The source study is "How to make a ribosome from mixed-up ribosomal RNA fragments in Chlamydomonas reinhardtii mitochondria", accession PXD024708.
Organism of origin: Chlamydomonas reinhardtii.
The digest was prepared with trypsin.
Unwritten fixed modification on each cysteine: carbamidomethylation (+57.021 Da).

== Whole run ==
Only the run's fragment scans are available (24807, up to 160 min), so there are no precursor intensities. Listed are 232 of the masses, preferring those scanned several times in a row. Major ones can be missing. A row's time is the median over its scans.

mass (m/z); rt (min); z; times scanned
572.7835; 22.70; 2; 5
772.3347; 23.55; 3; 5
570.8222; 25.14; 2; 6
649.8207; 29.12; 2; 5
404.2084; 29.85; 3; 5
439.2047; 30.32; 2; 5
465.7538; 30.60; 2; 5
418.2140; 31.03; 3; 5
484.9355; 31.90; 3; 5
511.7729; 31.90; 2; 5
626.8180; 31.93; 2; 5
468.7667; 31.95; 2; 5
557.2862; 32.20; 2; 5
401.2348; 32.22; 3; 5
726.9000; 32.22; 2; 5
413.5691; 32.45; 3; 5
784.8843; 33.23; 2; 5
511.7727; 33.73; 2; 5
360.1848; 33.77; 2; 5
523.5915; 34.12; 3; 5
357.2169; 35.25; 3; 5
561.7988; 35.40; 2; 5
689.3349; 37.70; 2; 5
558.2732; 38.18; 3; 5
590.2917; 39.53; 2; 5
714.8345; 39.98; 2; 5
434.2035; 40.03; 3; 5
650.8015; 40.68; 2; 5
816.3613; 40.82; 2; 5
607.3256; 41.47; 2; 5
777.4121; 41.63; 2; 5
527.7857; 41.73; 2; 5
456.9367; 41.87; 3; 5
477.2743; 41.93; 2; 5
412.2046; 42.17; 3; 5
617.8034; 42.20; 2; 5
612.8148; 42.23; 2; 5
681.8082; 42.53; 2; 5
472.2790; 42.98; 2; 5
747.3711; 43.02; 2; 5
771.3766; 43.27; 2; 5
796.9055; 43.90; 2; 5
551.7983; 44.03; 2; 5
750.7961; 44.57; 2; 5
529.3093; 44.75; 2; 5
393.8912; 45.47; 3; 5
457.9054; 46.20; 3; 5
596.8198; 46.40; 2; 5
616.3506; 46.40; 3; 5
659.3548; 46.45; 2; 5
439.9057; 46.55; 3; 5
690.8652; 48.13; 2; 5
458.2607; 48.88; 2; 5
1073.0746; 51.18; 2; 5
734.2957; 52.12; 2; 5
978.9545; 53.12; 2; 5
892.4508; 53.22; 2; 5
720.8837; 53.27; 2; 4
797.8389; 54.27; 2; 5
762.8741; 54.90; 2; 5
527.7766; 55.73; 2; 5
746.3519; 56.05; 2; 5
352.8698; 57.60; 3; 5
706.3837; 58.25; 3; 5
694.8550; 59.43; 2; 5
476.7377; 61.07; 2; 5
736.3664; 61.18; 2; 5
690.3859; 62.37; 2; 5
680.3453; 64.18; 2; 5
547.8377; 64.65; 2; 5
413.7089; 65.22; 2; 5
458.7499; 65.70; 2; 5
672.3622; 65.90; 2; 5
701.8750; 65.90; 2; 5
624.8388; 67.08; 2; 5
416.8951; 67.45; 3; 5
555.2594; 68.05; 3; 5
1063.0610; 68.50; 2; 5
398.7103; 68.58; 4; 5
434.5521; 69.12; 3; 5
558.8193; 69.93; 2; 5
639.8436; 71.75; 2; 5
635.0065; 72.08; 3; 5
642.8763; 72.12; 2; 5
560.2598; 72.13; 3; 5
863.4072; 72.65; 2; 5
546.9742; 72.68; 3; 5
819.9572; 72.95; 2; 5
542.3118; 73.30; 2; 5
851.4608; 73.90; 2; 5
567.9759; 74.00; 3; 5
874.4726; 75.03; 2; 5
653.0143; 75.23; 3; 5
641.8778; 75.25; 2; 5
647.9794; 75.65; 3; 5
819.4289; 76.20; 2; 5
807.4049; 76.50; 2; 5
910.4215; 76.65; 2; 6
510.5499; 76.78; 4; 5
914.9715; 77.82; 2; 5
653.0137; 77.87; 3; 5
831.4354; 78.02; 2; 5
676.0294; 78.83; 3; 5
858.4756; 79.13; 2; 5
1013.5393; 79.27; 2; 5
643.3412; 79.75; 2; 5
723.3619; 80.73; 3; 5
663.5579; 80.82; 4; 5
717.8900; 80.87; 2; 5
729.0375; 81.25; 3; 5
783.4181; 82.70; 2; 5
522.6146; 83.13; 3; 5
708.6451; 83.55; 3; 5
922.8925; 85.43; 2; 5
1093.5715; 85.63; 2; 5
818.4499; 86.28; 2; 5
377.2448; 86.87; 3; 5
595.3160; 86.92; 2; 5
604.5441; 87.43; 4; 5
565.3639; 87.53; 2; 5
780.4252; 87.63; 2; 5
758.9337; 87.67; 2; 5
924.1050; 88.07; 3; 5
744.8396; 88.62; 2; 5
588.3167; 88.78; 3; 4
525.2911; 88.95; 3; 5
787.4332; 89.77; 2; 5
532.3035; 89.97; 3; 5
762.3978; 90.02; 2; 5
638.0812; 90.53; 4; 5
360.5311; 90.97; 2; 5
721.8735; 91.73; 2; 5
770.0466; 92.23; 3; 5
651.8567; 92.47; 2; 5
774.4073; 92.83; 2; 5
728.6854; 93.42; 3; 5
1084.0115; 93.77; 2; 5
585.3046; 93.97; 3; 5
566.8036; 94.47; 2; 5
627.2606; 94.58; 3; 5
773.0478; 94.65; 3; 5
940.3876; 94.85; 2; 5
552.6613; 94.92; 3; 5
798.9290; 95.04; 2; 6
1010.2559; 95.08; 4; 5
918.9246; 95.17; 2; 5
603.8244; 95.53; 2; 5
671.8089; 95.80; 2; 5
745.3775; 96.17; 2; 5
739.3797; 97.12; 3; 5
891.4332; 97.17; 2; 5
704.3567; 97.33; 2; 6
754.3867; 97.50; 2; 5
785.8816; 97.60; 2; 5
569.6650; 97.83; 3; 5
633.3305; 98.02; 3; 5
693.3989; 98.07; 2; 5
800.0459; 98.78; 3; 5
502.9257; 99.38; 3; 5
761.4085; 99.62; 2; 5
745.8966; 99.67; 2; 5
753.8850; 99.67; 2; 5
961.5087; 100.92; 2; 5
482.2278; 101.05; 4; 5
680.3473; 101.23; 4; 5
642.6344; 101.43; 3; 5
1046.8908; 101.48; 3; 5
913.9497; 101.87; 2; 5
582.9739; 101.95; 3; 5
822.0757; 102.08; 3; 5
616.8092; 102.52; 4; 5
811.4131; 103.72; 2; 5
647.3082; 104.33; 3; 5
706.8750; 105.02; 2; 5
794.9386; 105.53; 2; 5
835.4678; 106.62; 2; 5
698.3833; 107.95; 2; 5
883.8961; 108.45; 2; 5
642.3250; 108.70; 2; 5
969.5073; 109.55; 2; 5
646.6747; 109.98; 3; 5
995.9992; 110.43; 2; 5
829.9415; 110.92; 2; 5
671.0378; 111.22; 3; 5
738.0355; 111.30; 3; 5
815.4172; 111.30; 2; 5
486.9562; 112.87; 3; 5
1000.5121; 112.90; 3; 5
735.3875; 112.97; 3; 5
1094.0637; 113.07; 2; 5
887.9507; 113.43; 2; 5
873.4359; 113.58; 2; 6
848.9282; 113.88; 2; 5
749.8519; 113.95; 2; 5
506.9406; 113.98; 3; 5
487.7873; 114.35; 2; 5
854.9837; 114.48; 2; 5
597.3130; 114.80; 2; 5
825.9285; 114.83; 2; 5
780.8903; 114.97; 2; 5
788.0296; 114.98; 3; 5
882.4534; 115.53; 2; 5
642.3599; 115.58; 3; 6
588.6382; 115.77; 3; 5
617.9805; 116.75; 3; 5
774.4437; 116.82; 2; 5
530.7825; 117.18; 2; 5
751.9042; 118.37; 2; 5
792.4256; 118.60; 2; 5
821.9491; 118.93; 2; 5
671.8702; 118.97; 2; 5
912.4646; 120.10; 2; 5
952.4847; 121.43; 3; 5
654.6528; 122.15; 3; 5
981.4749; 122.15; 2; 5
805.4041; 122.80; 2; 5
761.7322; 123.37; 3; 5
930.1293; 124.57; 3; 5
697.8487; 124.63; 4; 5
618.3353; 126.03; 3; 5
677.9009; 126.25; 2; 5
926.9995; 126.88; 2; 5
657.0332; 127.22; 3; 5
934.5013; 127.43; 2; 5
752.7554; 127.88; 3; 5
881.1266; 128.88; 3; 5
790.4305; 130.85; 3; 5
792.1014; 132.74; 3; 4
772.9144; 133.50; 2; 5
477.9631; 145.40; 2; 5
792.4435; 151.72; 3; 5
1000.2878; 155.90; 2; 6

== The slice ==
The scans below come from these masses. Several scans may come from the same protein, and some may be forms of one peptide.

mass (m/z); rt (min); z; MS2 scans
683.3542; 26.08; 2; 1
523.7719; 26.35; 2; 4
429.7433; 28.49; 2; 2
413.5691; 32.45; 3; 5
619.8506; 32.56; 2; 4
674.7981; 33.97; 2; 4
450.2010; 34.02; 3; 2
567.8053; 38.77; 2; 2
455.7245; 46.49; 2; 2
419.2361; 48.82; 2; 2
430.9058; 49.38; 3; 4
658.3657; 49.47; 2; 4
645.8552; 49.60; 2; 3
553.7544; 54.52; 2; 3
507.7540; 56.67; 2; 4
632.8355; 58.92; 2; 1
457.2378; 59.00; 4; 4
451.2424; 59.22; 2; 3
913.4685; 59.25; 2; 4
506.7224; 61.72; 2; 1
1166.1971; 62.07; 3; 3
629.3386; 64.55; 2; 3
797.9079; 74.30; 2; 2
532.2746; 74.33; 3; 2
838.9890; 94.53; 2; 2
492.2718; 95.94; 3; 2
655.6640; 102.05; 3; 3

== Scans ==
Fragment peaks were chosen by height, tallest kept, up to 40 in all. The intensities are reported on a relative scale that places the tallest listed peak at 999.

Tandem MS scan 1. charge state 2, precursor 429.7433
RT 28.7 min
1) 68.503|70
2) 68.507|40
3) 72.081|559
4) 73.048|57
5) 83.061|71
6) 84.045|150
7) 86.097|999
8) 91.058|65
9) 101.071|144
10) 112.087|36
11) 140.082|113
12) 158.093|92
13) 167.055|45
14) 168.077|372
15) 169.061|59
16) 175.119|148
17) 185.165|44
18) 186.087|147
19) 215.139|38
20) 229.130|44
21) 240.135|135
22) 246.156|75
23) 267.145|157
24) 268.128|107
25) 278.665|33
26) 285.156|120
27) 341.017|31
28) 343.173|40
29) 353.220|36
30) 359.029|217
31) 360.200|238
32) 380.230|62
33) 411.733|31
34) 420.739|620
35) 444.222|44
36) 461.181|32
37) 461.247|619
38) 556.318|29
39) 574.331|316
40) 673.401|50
Assigned peaks: y1 +R at 175.12; y2 +A at 246.16; y3 +N at 360.20; y4 +T at 461.25; y5 +L at 574.33; y6 +V at 673.40; b2 +QG at 186.09; b3 +V at 285.16; y2-NH3 at 229.13; y3-NH3 at 343.17; y4-NH3 at 444.22; y5-H2O at 556.32; y5-H2O++ at 278.67; b2-H2O at 168.08; b2-NH3 at 169.06; b3-H2O at 267.15; b3-NH3 at 268.13; b4-H2O at 380.23; a1 at 101.07; a2 at 158.09; precursor-H2O++ at 420.74; int LT at 215.14; Imm-V at 72.08; Imm-Q-NH3 at 84.05; Imm-L/I at 86.10; Imm-R-NH3 at 112.09
Proposed sequence: QGVLTNAR
Chance of being right: 99%

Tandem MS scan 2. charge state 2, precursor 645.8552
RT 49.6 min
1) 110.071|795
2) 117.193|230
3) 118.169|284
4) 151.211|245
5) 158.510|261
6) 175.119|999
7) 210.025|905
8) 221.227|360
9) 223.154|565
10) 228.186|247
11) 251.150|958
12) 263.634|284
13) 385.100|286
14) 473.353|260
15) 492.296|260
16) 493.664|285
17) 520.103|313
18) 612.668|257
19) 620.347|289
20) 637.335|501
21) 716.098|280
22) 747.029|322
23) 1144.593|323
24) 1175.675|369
Assigned peaks: y1 +R at 175.12; b2 +HL at 251.15; b4 +QL at 492.30; b5 +Q at 620.35; a2 at 223.15; precursor-NH3++ at 637.34; Imm-H at 110.07
Proposed sequence: HLQLQPENRR
Chance of being right: 90%

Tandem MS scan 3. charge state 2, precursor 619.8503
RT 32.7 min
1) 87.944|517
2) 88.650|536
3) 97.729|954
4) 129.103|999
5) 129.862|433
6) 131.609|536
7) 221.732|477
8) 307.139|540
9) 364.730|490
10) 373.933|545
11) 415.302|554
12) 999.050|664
Assigned peaks: y2 +CK at 307.14; y1-H2O at 129.10
Proposed sequence: KKTAVAVAYCK
Chance of being right: 60%

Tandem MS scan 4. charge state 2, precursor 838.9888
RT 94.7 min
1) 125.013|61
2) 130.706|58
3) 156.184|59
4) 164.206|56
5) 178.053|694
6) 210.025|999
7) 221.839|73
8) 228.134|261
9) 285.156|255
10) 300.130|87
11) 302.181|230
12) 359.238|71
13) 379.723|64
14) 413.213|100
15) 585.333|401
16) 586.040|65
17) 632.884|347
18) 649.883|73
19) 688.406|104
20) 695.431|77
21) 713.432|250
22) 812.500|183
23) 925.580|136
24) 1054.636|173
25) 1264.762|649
Assigned peaks: y3 +ALR at 359.24; y5 +PE at 585.33; y6 +K at 713.43; y7 +V at 812.50; y8 +L at 925.58; y9 +E at 1054.64; y11 +PL at 1264.76; y11++ at 632.88; b2 +LN at 228.13; b3 +G at 285.16; b4 +Q at 413.21; y12-NH3++ at 688.41; int NGQ at 300.13
Proposed sequence: LNGQPLELVKPEALR
Chance of being right: 99%

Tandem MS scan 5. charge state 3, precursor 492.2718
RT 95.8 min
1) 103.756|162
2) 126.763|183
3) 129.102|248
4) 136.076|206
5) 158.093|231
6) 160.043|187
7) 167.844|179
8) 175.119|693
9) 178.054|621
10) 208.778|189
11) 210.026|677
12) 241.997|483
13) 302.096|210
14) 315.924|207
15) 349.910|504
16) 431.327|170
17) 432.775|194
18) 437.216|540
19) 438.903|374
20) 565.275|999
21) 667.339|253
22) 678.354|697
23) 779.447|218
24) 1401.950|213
Assigned peaks: y1 +R at 175.12; y3 +FD at 437.22; y4 +Q at 565.28; y5 +L at 678.35; y1-NH3 at 158.09; b6-NH3 at 667.34; b7-H2O at 779.45
Proposed sequence: QQIKDALLQFDR
Chance of being right: 90%

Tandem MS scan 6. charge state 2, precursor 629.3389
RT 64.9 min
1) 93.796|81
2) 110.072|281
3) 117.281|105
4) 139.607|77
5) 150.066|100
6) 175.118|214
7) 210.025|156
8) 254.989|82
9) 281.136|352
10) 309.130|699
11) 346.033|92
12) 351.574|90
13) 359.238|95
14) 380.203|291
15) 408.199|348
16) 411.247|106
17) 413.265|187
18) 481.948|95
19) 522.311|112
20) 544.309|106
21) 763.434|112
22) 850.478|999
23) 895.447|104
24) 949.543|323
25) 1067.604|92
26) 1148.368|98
Assigned peaks: y1 +R at 175.12; y3 +AL at 359.24; y6 +QIY at 763.43; y7 +S at 850.48; y8 +V at 949.54; b4 at 309.13; b5 +V at 408.20; a4 at 281.14; a5 at 380.20; Imm-H at 110.07
Proposed sequence: GGGHVSQIYALR
Chance of being right: 99%

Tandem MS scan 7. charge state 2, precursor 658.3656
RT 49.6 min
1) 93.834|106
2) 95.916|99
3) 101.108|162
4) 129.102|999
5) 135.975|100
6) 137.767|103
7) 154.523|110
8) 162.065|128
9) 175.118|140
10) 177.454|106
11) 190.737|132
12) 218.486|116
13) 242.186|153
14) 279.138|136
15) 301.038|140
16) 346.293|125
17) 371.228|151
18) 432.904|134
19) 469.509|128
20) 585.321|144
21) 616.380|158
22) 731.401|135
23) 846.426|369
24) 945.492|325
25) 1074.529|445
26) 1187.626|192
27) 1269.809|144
Assigned peaks: y1 +R at 175.12; y5 at 616.38; y6 +D at 731.40; y7 +D at 846.43; y8 +V at 945.49; y9 +E at 1074.53; y10 +L at 1187.63; b2 +KL at 242.19; b3 +E at 371.23; b5 +VD at 585.32; a1 at 101.11
Proposed sequence: KLEVDDEAKLR
Chance of being right: 99%

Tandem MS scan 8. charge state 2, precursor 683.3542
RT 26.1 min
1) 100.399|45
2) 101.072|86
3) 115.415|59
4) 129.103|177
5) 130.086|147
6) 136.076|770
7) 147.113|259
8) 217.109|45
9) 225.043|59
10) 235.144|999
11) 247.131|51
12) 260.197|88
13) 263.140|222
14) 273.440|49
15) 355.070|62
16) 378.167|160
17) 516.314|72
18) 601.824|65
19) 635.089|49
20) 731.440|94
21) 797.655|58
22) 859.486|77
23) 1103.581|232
Assigned peaks: y1 +K at 147.11; y2 +I at 260.20; y4 +QQ at 516.31; y6 +SK at 731.44; y9 +DEQ at 1103.58; y10++ +V at 601.82; b2 +YV at 263.14; b3 +D at 378.17; y1-H2O at 129.10; y1-NH3 at 130.09; a2 at 235.14; Imm-Q at 101.07; Imm-Y at 136.08
Proposed sequence: YVDEQSKQQIK
Chance of being right: 99%

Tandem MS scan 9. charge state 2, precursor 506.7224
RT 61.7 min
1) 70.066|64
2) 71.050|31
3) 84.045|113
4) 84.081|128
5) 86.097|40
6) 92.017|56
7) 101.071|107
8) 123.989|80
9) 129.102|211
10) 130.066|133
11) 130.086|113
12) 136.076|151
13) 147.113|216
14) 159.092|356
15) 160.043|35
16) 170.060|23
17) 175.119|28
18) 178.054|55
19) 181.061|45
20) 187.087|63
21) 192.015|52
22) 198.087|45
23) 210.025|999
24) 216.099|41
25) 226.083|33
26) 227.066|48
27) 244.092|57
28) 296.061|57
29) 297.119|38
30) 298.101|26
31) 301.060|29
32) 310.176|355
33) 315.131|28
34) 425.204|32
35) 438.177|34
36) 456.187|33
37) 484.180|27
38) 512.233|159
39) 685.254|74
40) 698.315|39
Assigned peaks: y1 +K at 147.11; y2 +Y at 310.18; y3 +D at 425.20; y4 +S at 512.23; y5 +W at 698.32; b2 +QD at 244.09; b3 +A at 315.13; y1-H2O at 129.10; y1-NH3 at 130.09; b2-H2O at 226.08; b2-NH3 at 227.07; b3-H2O at 297.12; b3-NH3 at 298.10; b4-NH3 at 484.18; b6-H2O at 685.25; a1 at 101.07; a2 at 216.10; Imm-Q-NH3 at 84.05; Imm-K-NH3 at 84.08; Imm-Y at 136.08; Imm-W at 159.09
Proposed sequence: QDAWSDYK
Chance of being right: 99%

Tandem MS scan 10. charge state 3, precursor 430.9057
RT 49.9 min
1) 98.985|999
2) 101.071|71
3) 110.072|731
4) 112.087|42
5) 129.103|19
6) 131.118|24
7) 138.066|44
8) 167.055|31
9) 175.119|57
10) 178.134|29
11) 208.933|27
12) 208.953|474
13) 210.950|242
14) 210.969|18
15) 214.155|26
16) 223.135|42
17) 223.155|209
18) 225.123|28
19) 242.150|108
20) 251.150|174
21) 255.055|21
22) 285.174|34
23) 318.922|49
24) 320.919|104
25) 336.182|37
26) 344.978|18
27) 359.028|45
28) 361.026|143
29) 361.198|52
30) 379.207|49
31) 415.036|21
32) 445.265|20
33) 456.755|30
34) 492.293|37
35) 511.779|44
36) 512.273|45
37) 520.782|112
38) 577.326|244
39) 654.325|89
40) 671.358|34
The same neutral mass as scan 2, at another charge and at about the same time. The peaks in common include scan 2's b2, b4 and y1.
Assigned peaks: y1 +R at 175.12; y3 +NR at 445.27; y3++ at 223.14; y5 +PE at 671.36; y5++ at 336.18; y7++ +LQ at 456.76; y8++ +Q at 520.78; y9++ +L at 577.33; b2 +HL at 251.15; b3 +Q at 379.21; b4 +L at 492.29; y5-NH3 at 654.33; y8-H2O++ at 511.78; y8-NH3++ at 512.27; b3-H2O at 361.20; a2 at 223.16; int LQ-CO at 214.16; int LQ at 242.15; Imm-Q at 101.07; Imm-H at 110.07; Imm-R-NH3 at 112.09
Proposed sequence: HLQLQPENRR
Chance of being right: 99%

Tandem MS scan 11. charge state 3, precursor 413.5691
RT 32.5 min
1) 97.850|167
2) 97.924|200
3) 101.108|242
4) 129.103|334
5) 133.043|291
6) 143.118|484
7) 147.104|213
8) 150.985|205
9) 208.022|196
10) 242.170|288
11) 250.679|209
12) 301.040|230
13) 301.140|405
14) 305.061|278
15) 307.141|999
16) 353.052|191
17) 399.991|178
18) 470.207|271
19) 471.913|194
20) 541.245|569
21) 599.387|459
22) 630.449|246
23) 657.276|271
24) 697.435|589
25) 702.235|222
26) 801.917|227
Assigned peaks: y2 +CK at 307.14; y3 +Y at 470.21; y4 +A at 541.25; b2++ +KK at 129.10; b6 at 599.39; a1 at 101.11; Imm-C(cam) at 133.04
Proposed sequence: KKTAVAVAYCK
Chance of being right: 99%

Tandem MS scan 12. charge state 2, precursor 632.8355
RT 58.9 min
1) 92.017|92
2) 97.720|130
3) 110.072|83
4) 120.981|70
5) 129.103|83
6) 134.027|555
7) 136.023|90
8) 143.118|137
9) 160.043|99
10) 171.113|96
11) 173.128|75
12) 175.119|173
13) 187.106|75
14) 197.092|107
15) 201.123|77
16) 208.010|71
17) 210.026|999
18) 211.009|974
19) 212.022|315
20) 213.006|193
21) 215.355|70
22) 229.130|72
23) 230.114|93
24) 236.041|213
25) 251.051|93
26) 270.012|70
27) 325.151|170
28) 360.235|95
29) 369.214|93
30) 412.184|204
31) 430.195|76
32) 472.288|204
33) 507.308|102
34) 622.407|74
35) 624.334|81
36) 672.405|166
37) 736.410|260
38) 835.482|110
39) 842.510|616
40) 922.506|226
Assigned peaks: y3 +GRK at 360.24; y4 +F at 507.31; y6 +QT at 736.41; y7 +V at 835.48; y8 +S at 922.51; b4 at 430.20; y1-H2O at 129.10; b2-H2O at 197.09; b3-H2O at 325.15; b4-H2O at 412.18; a2 at 187.11; precursor-NH3++ at 624.33
Proposed sequence: (+42.01)-ATQSVQTFGRK
Chance of being right: 99%

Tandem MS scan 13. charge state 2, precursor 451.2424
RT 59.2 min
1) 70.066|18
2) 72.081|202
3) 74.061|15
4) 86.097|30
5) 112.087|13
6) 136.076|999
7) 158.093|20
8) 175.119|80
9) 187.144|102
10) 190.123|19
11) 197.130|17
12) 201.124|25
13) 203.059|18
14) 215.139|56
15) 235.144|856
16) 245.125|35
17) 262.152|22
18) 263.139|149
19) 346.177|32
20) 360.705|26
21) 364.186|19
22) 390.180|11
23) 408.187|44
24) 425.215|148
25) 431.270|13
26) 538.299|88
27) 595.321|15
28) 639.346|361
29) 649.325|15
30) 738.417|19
Assigned peaks: y1 +R at 175.12; y2 +S at 262.15; y3 +Y at 425.22; y4 +I at 538.30; y5 +T at 639.35; y6 +V at 738.42; b2 +YV at 263.14; b3 +T at 364.19; y1-NH3 at 158.09; y3-NH3 at 408.19; y6-H2O++ at 360.71; b3-H2O at 346.18; a2 at 235.14; int TI-CO at 187.14; int TI-H2O at 197.13; int VT at 201.12; int TI at 215.14; Imm-V at 72.08; Imm-T at 74.06; Imm-L/I at 86.10; Imm-R-NH3 at 112.09; Imm-Y at 136.08
Proposed sequence: YVTIYSR
Chance of being right: 99%

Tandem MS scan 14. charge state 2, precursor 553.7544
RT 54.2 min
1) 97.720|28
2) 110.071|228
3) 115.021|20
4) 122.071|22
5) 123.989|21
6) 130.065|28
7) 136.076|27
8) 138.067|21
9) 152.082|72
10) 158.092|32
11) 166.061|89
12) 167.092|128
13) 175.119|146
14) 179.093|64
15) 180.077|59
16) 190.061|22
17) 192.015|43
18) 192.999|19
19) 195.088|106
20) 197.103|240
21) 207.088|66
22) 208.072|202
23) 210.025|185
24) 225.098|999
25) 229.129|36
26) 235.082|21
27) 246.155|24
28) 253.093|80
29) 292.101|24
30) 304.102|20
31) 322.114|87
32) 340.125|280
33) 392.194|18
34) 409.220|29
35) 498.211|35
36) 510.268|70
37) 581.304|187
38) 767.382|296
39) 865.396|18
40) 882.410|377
Assigned peaks: y1 +R at 175.12; y2 +A at 246.16; y3 +Y at 409.22; y4 +T at 510.27; y5 +A at 581.30; y6 +W at 767.38; y7 +D at 882.41; b2 +SH at 225.10; b3 +D at 340.13; y1-NH3 at 158.09; y2-NH3 at 229.13; y3-NH3 at 392.19; b2-H2O at 207.09; b3-H2O at 322.11; a2 at 197.10; int HD at 253.09; Imm-H at 110.07; Imm-Y at 136.08
Proposed sequence: SHDWATYAR
Chance of being right: 99%

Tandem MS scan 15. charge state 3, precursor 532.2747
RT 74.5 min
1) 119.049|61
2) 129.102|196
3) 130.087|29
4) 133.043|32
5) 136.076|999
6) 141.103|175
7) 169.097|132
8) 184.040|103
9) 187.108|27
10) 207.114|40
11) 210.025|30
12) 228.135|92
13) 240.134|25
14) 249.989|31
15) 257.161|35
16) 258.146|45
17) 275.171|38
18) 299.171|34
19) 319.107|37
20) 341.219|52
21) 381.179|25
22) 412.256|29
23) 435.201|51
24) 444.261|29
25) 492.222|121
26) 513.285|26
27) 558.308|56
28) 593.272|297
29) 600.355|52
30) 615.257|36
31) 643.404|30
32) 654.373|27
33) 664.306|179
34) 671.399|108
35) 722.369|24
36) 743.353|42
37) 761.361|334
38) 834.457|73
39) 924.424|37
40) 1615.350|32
Assigned peaks: y2 +QK at 275.17; y3 +C at 435.20; y4 +G at 492.22; y5 +T at 593.27; y6 +A at 664.31; y7 +P at 761.36; y7++ at 381.18; y8 +Y at 924.42; b5 at 600.36; b6 +A at 671.40; b7 +Y at 834.46; y1-H2O at 129.10; y1-NH3 at 130.09; y2-H2O at 257.16; y2-NH3 at 258.15; y7-H2O at 743.35; b6-NH3 at 654.37; int PA-CO at 141.10; int PA at 169.10; int LN at 228.14; int NIA at 299.17; int TGC at 319.11; int LNI at 341.22; int LNIA at 412.26; int PATGCQ at 615.26; Imm-C(cam) at 133.04; Imm-Y at 136.08
Proposed sequence: MKLNIAYPATGCQK
Chance of being right: 99%

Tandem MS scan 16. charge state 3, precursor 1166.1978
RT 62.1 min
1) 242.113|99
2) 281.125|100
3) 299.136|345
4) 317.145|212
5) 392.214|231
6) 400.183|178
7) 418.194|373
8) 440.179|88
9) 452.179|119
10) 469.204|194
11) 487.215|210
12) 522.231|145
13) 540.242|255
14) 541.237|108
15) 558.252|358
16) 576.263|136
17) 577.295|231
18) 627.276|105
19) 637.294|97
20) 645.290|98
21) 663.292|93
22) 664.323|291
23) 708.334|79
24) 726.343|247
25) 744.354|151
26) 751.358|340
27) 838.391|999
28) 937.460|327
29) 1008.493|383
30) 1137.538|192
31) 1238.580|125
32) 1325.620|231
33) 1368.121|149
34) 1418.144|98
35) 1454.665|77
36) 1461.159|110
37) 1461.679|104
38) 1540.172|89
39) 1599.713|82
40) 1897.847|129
Assigned peaks: y4 at 392.21; y6 +GQ at 577.30; y7 +S at 664.32; y8 +S at 751.36; y9 +S at 838.39; y10 +V at 937.46; y11 +A at 1008.49; y12 +E at 1137.54; y13 +T at 1238.58; y14 +S at 1325.62; y15 +E at 1454.67; y20 at 1897.85; y27++ at 1368.12; y29++ +SV at 1461.16; b3 +STQ at 317.15; b4 +T at 418.19; b6 +SA at 576.26; b7 +S at 663.29; b15 at 1599.71; b3-H2O at 299.14; b4-H2O at 400.18; b5-H2O at 487.22; b6-H2O at 558.25; b7-H2O at 645.29; b8-H2O at 744.35
Proposed sequence: STQTSASVSETYSNRPTSSAESTEAVSSSGQSASK
Chance of being right: 99%

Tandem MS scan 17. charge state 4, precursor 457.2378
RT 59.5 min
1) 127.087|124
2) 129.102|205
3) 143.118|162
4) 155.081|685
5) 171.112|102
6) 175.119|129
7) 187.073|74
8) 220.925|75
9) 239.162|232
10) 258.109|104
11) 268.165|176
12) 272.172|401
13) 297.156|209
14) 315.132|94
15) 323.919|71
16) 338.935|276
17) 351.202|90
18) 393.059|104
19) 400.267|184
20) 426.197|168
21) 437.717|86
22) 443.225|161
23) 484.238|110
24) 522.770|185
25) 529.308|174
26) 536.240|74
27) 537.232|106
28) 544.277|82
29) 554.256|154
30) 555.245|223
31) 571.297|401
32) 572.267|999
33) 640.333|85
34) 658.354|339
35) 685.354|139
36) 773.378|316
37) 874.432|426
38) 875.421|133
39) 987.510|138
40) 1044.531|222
Assigned peaks: y1 +R at 175.12; y2 +P at 272.17; y3 +K at 400.27; y4 +E at 529.31; y5 +E at 658.35; y6 +D at 773.38; y7 +T at 874.43; y7++ at 437.72; y8 +L at 987.51; y9 +G at 1044.53; y9++ at 522.77; y10++ +P at 571.30; b4 at 443.23; b5 +E at 572.27; b6 +L at 685.35; b3-H2O at 297.16; b4-NH3 at 426.20; b5-H2O at 554.26; b5-NH3 at 555.25; int PG-CO at 127.09; int GL-CO at 143.12; int PG at 155.08; int GL at 171.11; int GE at 187.07; int EQ at 258.11; int LPG at 268.17; int GEQ at 315.13; int EEKP at 484.24
Proposed sequence: KGEQELPGLTDEEKPR
Chance of being right: 99%

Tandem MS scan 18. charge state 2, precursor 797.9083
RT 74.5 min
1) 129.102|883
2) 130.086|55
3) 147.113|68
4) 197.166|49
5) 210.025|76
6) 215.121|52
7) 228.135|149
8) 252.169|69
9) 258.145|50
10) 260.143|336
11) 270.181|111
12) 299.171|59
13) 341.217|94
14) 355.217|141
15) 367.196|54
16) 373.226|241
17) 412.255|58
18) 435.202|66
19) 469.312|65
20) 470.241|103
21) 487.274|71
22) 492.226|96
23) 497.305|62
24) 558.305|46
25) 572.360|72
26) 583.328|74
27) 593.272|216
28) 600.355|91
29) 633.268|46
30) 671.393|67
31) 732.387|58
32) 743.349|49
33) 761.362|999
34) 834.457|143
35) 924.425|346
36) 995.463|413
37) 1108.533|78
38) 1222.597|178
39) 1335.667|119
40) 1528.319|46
The same neutral mass as scan 15, at another charge and at about the same time. Shared peaks include that scan's b5, b6, b7, y3, y4, y5, y7 and y8.
Assigned peaks: y1 +K at 147.11; y3 +CQ at 435.20; y4 +G at 492.23; y5 +T at 593.27; y7 +PA at 761.36; y8 +Y at 924.43; y9 +A at 995.46; y11 +NI at 1222.60; y12 +L at 1335.67; y13++ +K at 732.39; b2 +MK at 260.14; b3 +L at 373.23; b4 +N at 487.27; b5 +I at 600.36; b6 +A at 671.39; b7 +Y at 834.46; y1-H2O at 129.10; y1-NH3 at 130.09; y2-NH3 at 258.15; y7-H2O at 743.35; b3-H2O at 355.22; b4-NH3 at 470.24; b5-NH3 at 583.33; a5 at 572.36; int LN at 228.14; int NIA at 299.17; int LNI at 341.22; int LNIA at 412.26; int KLNI at 469.31
Proposed sequence: MKLNIAYPATGCQK
Chance of being right: 99%

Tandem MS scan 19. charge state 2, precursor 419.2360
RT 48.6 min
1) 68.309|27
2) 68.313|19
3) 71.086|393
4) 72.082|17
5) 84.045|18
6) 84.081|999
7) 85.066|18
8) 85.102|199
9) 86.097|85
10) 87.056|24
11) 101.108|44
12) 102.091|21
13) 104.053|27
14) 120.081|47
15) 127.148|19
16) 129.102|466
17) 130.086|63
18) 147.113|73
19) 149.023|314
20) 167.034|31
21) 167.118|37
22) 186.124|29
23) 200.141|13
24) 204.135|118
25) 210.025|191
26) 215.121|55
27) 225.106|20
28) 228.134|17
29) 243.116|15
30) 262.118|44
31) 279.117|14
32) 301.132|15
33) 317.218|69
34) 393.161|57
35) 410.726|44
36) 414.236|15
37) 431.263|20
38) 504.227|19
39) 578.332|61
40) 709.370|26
Assigned peaks: y1 +K at 147.11; y2 +G at 204.14; y3 +L at 317.22; y4 +N at 431.26; y5 +F at 578.33; y6 +M at 709.37; y1-H2O at 129.10; y1-NH3 at 130.09; y2-H2O at 186.12; y4-NH3 at 414.24; b2-NH3 at 243.12; b4-NH3 at 504.23; a1 at 101.11; precursor-NH3++ at 410.73; Imm-K-NH3 at 84.08; Imm-L/I at 86.10; Imm-N at 87.06; Imm-M at 104.05; Imm-F at 120.08
Proposed sequence: KMFNLGK
Chance of being right: 99%

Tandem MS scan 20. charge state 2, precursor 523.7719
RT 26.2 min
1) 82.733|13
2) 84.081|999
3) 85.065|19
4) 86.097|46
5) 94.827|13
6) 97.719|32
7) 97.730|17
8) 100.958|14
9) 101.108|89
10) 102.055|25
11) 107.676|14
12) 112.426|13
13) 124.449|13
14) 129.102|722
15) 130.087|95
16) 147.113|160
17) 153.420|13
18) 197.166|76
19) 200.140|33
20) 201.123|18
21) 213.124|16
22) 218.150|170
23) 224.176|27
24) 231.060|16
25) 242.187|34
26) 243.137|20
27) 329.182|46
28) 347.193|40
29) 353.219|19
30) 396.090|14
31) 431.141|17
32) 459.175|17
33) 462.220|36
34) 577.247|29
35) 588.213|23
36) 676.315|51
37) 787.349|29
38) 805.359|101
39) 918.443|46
Relative to scan 7, the neutral mass is about 269.19 Da lighter. Recurring here: that scan's b2. Moved by the same mass: scan 7's y5 to 347.19 (y3 here), y6 to 462.22 (y4 here), y7 to 577.25 (y5 here), y8 to 676.32 (y6 here), y9 to 805.36 (y7 here).
Assigned peaks: y1 +K at 147.11; y2 +A at 218.15; y3 +E at 347.19; y4 +D at 462.22; y5 +D at 577.25; y6 +V at 676.32; y7 +E at 805.36; y8 +L at 918.44; b2 +KL at 242.19; y1-H2O at 129.10; y1-NH3 at 130.09; y2-H2O at 200.14; y2-NH3 at 201.12; y3-H2O at 329.18; y7-H2O at 787.35; b2-H2O at 224.18; b3-H2O at 353.22; a1 at 101.11; int DDEA at 431.14; int EVDD at 459.18; Imm-K-NH3 at 84.08; Imm-L/I at 86.10; Imm-E at 102.06
Proposed sequence: KLEVDDEAK
Chance of being right: 99%

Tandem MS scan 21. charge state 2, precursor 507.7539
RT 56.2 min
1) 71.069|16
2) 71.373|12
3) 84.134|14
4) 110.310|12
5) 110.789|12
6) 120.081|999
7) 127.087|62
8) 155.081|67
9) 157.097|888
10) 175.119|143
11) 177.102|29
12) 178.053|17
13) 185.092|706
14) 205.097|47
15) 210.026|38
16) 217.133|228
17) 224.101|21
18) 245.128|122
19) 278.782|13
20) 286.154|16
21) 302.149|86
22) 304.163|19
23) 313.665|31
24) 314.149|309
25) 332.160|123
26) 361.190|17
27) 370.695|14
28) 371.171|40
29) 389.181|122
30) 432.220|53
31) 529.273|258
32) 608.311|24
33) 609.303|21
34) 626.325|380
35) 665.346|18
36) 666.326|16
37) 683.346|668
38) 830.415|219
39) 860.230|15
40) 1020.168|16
Assigned peaks: y1 +R at 175.12; y2 +E at 304.16; y4 +GA at 432.22; y5 +P at 529.27; y6 +P at 626.33; y6++ at 313.67; y7 +G at 683.35; y8 +F at 830.42; b2 +SP at 185.09; b3 +F at 332.16; b4 +G at 389.18; y2-H2O at 286.15; y6-H2O at 608.31; y6-NH3 at 609.30; y7-NH3 at 666.33; b3-H2O at 314.15; b4-H2O at 371.17; a2 at 157.10; a4 at 361.19; int GP-CO at 127.09; int GP at 155.08; int FG-CO at 177.10; int FG at 205.10; int PF-CO at 217.13; int PF at 245.13; int PFG at 302.15; Imm-F at 120.08
Proposed sequence: SPFGPPGAER
Chance of being right: 99%

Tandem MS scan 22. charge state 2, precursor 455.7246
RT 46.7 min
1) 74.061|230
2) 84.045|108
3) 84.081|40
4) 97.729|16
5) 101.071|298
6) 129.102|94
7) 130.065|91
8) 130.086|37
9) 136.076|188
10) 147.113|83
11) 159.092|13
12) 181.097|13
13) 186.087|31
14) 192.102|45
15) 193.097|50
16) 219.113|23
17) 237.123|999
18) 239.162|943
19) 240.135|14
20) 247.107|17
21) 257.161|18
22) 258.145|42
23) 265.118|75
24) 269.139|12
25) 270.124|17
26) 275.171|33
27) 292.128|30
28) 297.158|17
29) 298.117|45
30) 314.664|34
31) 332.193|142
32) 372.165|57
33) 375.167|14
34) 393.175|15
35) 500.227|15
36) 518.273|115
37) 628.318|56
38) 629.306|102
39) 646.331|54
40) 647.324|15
Assigned peaks: y1 +K at 147.11; y2 +Q at 275.17; y3 +G at 332.19; y4 +W at 518.27; y5 +Q at 646.33; b2 +TY at 265.12; b3 +Q at 393.18; y1-H2O at 129.10; y1-NH3 at 130.09; y2-H2O at 257.16; y2-NH3 at 258.15; y5-NH3 at 629.31; b2-H2O at 247.11; b3-H2O at 375.17; a1 at 74.06; a2 at 237.12; int GQ at 186.09; int YQ at 292.13; int QWG at 372.17; int QWGQ at 500.23; Imm-Q-NH3 at 84.05; Imm-K-NH3 at 84.08; Imm-Q at 101.07; Imm-Y at 136.08; Imm-W at 159.09
Proposed sequence: TYQWGQK
Chance of being right: 99%

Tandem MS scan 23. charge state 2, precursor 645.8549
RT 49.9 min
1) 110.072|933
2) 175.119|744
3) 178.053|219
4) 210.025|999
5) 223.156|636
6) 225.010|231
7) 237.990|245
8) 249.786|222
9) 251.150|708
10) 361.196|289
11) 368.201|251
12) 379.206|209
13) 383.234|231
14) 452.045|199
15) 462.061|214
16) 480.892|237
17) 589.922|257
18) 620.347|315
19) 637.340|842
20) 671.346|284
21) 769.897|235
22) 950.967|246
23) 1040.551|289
The same neutral mass as scan 10, in a different charge state and at about the same time. Recurring here: scan 10's b2, b3, y1 and y5.
Assigned peaks: y1 +R at 175.12; y5 at 671.35; y8 +QLQ at 1040.55; b2 +HL at 251.15; b3 +Q at 379.21; b5 +LQ at 620.35; b3-H2O at 361.20; a2 at 223.16; precursor-NH3++ at 637.34; Imm-H at 110.07
Proposed sequence: HLQLQPENRR
Chance of being right: 90%

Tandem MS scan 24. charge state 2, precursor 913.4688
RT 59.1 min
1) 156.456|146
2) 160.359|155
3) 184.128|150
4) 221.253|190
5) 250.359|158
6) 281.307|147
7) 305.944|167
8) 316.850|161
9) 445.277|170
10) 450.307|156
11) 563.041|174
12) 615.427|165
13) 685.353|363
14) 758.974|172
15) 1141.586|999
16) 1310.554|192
Assigned peaks: y10 at 1141.59; b6 at 685.35
Proposed sequence: KGEQELPGLTDEEKPR
Chance of being right: 60%

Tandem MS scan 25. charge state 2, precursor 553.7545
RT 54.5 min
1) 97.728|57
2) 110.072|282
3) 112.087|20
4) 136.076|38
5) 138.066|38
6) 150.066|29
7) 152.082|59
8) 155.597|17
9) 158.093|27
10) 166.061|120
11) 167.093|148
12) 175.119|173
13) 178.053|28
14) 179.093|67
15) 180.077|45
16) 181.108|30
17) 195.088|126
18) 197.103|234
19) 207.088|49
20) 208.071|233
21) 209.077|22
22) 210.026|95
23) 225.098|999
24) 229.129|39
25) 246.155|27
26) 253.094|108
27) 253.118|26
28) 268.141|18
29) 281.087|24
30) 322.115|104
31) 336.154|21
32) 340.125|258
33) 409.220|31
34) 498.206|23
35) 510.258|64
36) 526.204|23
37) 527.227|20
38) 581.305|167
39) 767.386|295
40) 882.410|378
Same precursor as scan 14 and at about the same time. The peaks in common include scan 14's b2, b3, y1, y2, y3, y5, y6 and y7.
Assigned peaks: y1 +R at 175.12; y2 +A at 246.16; y3 +Y at 409.22; y5 +AT at 581.31; y6 +W at 767.39; y7 +D at 882.41; b2 +SH at 225.10; b3 +D at 340.13; b4 +W at 526.20; y1-NH3 at 158.09; y2-NH3 at 229.13; b2-H2O at 207.09; b3-H2O at 322.12; a2 at 197.10; a4 at 498.21; int HD at 253.09; int ATY at 336.15; Imm-H at 110.07; Imm-R-NH3 at 112.09; Imm-Y at 136.08
Proposed sequence: SHDWATYAR
Chance of being right: 99%

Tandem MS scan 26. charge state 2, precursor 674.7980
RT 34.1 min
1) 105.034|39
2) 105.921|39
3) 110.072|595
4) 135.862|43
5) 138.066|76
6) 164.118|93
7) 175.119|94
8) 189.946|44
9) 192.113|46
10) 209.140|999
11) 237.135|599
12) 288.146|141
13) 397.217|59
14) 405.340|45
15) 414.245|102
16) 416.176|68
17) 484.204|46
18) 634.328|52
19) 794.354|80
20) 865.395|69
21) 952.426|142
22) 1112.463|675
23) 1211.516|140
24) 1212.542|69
Assigned peaks: y1 +R at 175.12; y4 +PAA at 414.25; y6 +GY at 634.33; y7 +C at 794.35; y8 +A at 865.40; y9 +S at 952.43; y10 +C at 1112.46; y11 +V at 1211.52; b2 +HV at 237.14; b4 +CS at 484.20; y4-NH3 at 397.22; a2 at 209.14; Imm-H at 110.07
Proposed sequence: HVCSACGYPAAR
Chance of being right: 99%

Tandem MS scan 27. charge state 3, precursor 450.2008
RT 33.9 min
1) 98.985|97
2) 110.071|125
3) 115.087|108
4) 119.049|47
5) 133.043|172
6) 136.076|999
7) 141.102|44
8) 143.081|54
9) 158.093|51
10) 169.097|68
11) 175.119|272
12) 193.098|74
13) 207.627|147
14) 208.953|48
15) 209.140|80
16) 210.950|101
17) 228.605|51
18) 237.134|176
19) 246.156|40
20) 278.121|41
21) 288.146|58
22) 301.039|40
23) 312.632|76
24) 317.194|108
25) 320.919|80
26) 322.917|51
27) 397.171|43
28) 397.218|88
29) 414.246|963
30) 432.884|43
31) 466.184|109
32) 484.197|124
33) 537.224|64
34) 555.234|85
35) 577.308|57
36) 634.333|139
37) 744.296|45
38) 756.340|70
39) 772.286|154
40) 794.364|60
Same neutral mass as scan 26, in a different charge state and at about the same time. The peaks in common include that scan's b2, b4, y1, y4, y6 and y7.
Assigned peaks: y1 +R at 175.12; y2 +A at 246.16; y3 +A at 317.19; y4 +P at 414.25; y4++ at 207.63; y5 +Y at 577.31; y6 +G at 634.33; y7 +C at 794.36; b2 +HV at 237.13; b4 +CS at 484.20; b5 +A at 555.23; b5++ at 278.12; b7 +CG at 772.29; y1-NH3 at 158.09; y4-NH3 at 397.22; b4-H2O at 466.18; b5-H2O at 537.22; a2 at 209.14; a7 at 744.30; int AA-CO at 115.09; int PA-CO at 141.10; int AA at 143.08; int PA at 169.10; Imm-H at 110.07; Imm-C(cam) at 133.04; Imm-Y at 136.08
Proposed sequence: HVCSACGYPAAR
Chance of being right: 99%

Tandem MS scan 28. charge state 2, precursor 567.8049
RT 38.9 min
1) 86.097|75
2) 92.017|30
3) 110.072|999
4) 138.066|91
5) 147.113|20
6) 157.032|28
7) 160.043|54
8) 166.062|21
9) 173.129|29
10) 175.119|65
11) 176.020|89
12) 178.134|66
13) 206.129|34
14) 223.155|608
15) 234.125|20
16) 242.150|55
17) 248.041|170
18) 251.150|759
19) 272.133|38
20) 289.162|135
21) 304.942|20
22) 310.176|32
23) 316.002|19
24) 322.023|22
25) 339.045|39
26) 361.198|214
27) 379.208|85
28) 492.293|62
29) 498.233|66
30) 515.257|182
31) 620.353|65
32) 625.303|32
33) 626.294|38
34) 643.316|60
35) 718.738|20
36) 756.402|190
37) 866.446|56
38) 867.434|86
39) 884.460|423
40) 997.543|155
Against scan 23, the neutral mass is about 156.10 Da lighter. Recurring here: scan 23's b2, b3, b5 and y1. Shifted by that mass: scan 23's y5 to 515.26 (y4 here), y8 to 884.46 (y7 here).
Assigned peaks: y1 +R at 175.12; y2 +N at 289.16; y4 +PE at 515.26; y5 +Q at 643.32; y6 +L at 756.40; y7 +Q at 884.46; y8 +L at 997.54; b2 +HL at 251.15; b3 +Q at 379.21; b4 +L at 492.29; b5 +Q at 620.35; y2-NH3 at 272.13; y4-NH3 at 498.23; y5-H2O at 625.30; y5-NH3 at 626.29; y7-H2O at 866.45; y7-NH3 at 867.43; b3-H2O at 361.20; a2 at 223.16; int LQ at 242.15; Imm-L/I at 86.10; Imm-H at 110.07
Proposed sequence: HLQLQPENR
Chance of being right: 99%

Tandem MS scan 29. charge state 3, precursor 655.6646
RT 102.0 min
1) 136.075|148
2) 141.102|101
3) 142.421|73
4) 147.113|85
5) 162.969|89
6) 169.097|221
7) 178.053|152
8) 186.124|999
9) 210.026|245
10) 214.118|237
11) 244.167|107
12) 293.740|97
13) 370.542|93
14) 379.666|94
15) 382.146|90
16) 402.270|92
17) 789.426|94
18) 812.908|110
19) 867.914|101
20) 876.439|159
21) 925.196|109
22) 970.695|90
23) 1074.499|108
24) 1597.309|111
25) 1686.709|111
Assigned peaks: -
Proposed sequence: no confident match

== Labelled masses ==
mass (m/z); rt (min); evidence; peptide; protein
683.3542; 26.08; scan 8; YVDEQSKQQIK; Small ribosomal subunit protein uS9c (A8HSU7)
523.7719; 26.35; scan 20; KLEVDDEAK; 40S ribosomal protein S6 (A8J1G8)
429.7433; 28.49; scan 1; QGVLTNAR; 40S ribosomal protein S6 (A8J1G8)
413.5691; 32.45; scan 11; KKTAVAVAYCK; Small ribosomal subunit protein uS9c (A8HSU7)
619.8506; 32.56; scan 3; KKTAVAVAYCK (uncertain); Small ribosomal subunit protein uS9c (A8HSU7), if the peptide is right
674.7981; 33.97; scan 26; HVCSACGYPAAR; Ribosomal protein L37 (A8IBG1)
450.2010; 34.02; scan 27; HVCSACGYPAAR; Ribosomal protein L37 (A8IBG1)
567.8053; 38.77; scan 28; HLQLQPENR; Uncharacterized protein (A8J535)
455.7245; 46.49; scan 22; TYQWGQK; Ribosomal protein L37 (A8IBG1)
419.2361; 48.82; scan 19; KMFNLGK; 40S ribosomal protein S6 (A8J1G8)
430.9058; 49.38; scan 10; HLQLQPENRR; Uncharacterized protein (A8J535)
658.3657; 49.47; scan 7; KLEVDDEAKLR; 40S ribosomal protein S6 (A8J1G8)
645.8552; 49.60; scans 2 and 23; HLQLQPENRR; Uncharacterized protein (A8J535)
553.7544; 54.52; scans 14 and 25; SHDWATYAR; Uncharacterized protein (A8J535)
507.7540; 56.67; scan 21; SPFGPPGAER; Uncharacterized protein (A8J535)
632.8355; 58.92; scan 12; (+42.01)-ATQSVQTFGRK; Small ribosomal subunit protein uS9c (A8HSU7)
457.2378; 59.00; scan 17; KGEQELPGLTDEEKPR; 40S ribosomal protein S6 (A8J1G8)
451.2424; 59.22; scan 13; YVTIYSR; 40S ribosomal protein S6 (A8J1G8)
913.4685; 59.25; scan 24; KGEQELPGLTDEEKPR (uncertain); 40S ribosomal protein S6 (A8J1G8), if the peptide is right
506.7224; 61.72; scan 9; QDAWSDYK; Uncharacterized protein (A8J535)
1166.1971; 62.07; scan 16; STQTSASVSETYSNRPTSSAESTEAVSSSGQSASK; Uncharacterized protein (A8J535)
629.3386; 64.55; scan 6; GGGHVSQIYALR; Small ribosomal subunit protein uS9c (A8HSU7)
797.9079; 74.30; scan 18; MKLNIAYPATGCQK; 40S ribosomal protein S6 (A8J1G8)
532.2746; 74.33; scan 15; MKLNIAYPATGCQK; 40S ribosomal protein S6 (A8J1G8)
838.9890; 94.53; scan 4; LNGQPLELVKPEALR; Small ribosomal subunit protein uS9c (A8HSU7)
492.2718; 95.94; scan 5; QQIKDALLQFDR; Small ribosomal subunit protein uS9c (A8HSU7)
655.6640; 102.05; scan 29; unassigned; -

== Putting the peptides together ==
- Scans 1, 7, 13, 15, 17, 18, 19 and 20: 7 peptides of 40S ribosomal protein S6 (CHLRE_09g400650v5, A8J1G8). These scans cover residues 1-25, 65-72, 118-133, 145-151 and 158-164 of its 248 residues. Scan 24 may belong here too.
- Scans 2, 9, 10, 14, 16, 21, 23, 25 and 28: 6 peptides of Uncharacterized protein (CHLRE_09g417100v5, A8J535). These scans cover residues 25-59, 103-131 and 179-186 of its 206 residues.
- Scans 4, 5, 6, 8, 11 and 12: 6 peptides of Small ribosomal subunit protein uS9c (CHLRE_13g573351v5, A8HSU7). These scans cover residues 2-22, 30-44, 70-81 and 95-113 of its 142 residues. Scan 3 may belong here too.
- Scans 22, 26 and 27: 2 peptides of Ribosomal protein L37 (CHLRE_10g430400v5, A8IBG1). These scans cover residues 35-46 and 49-55 of its 94 residues.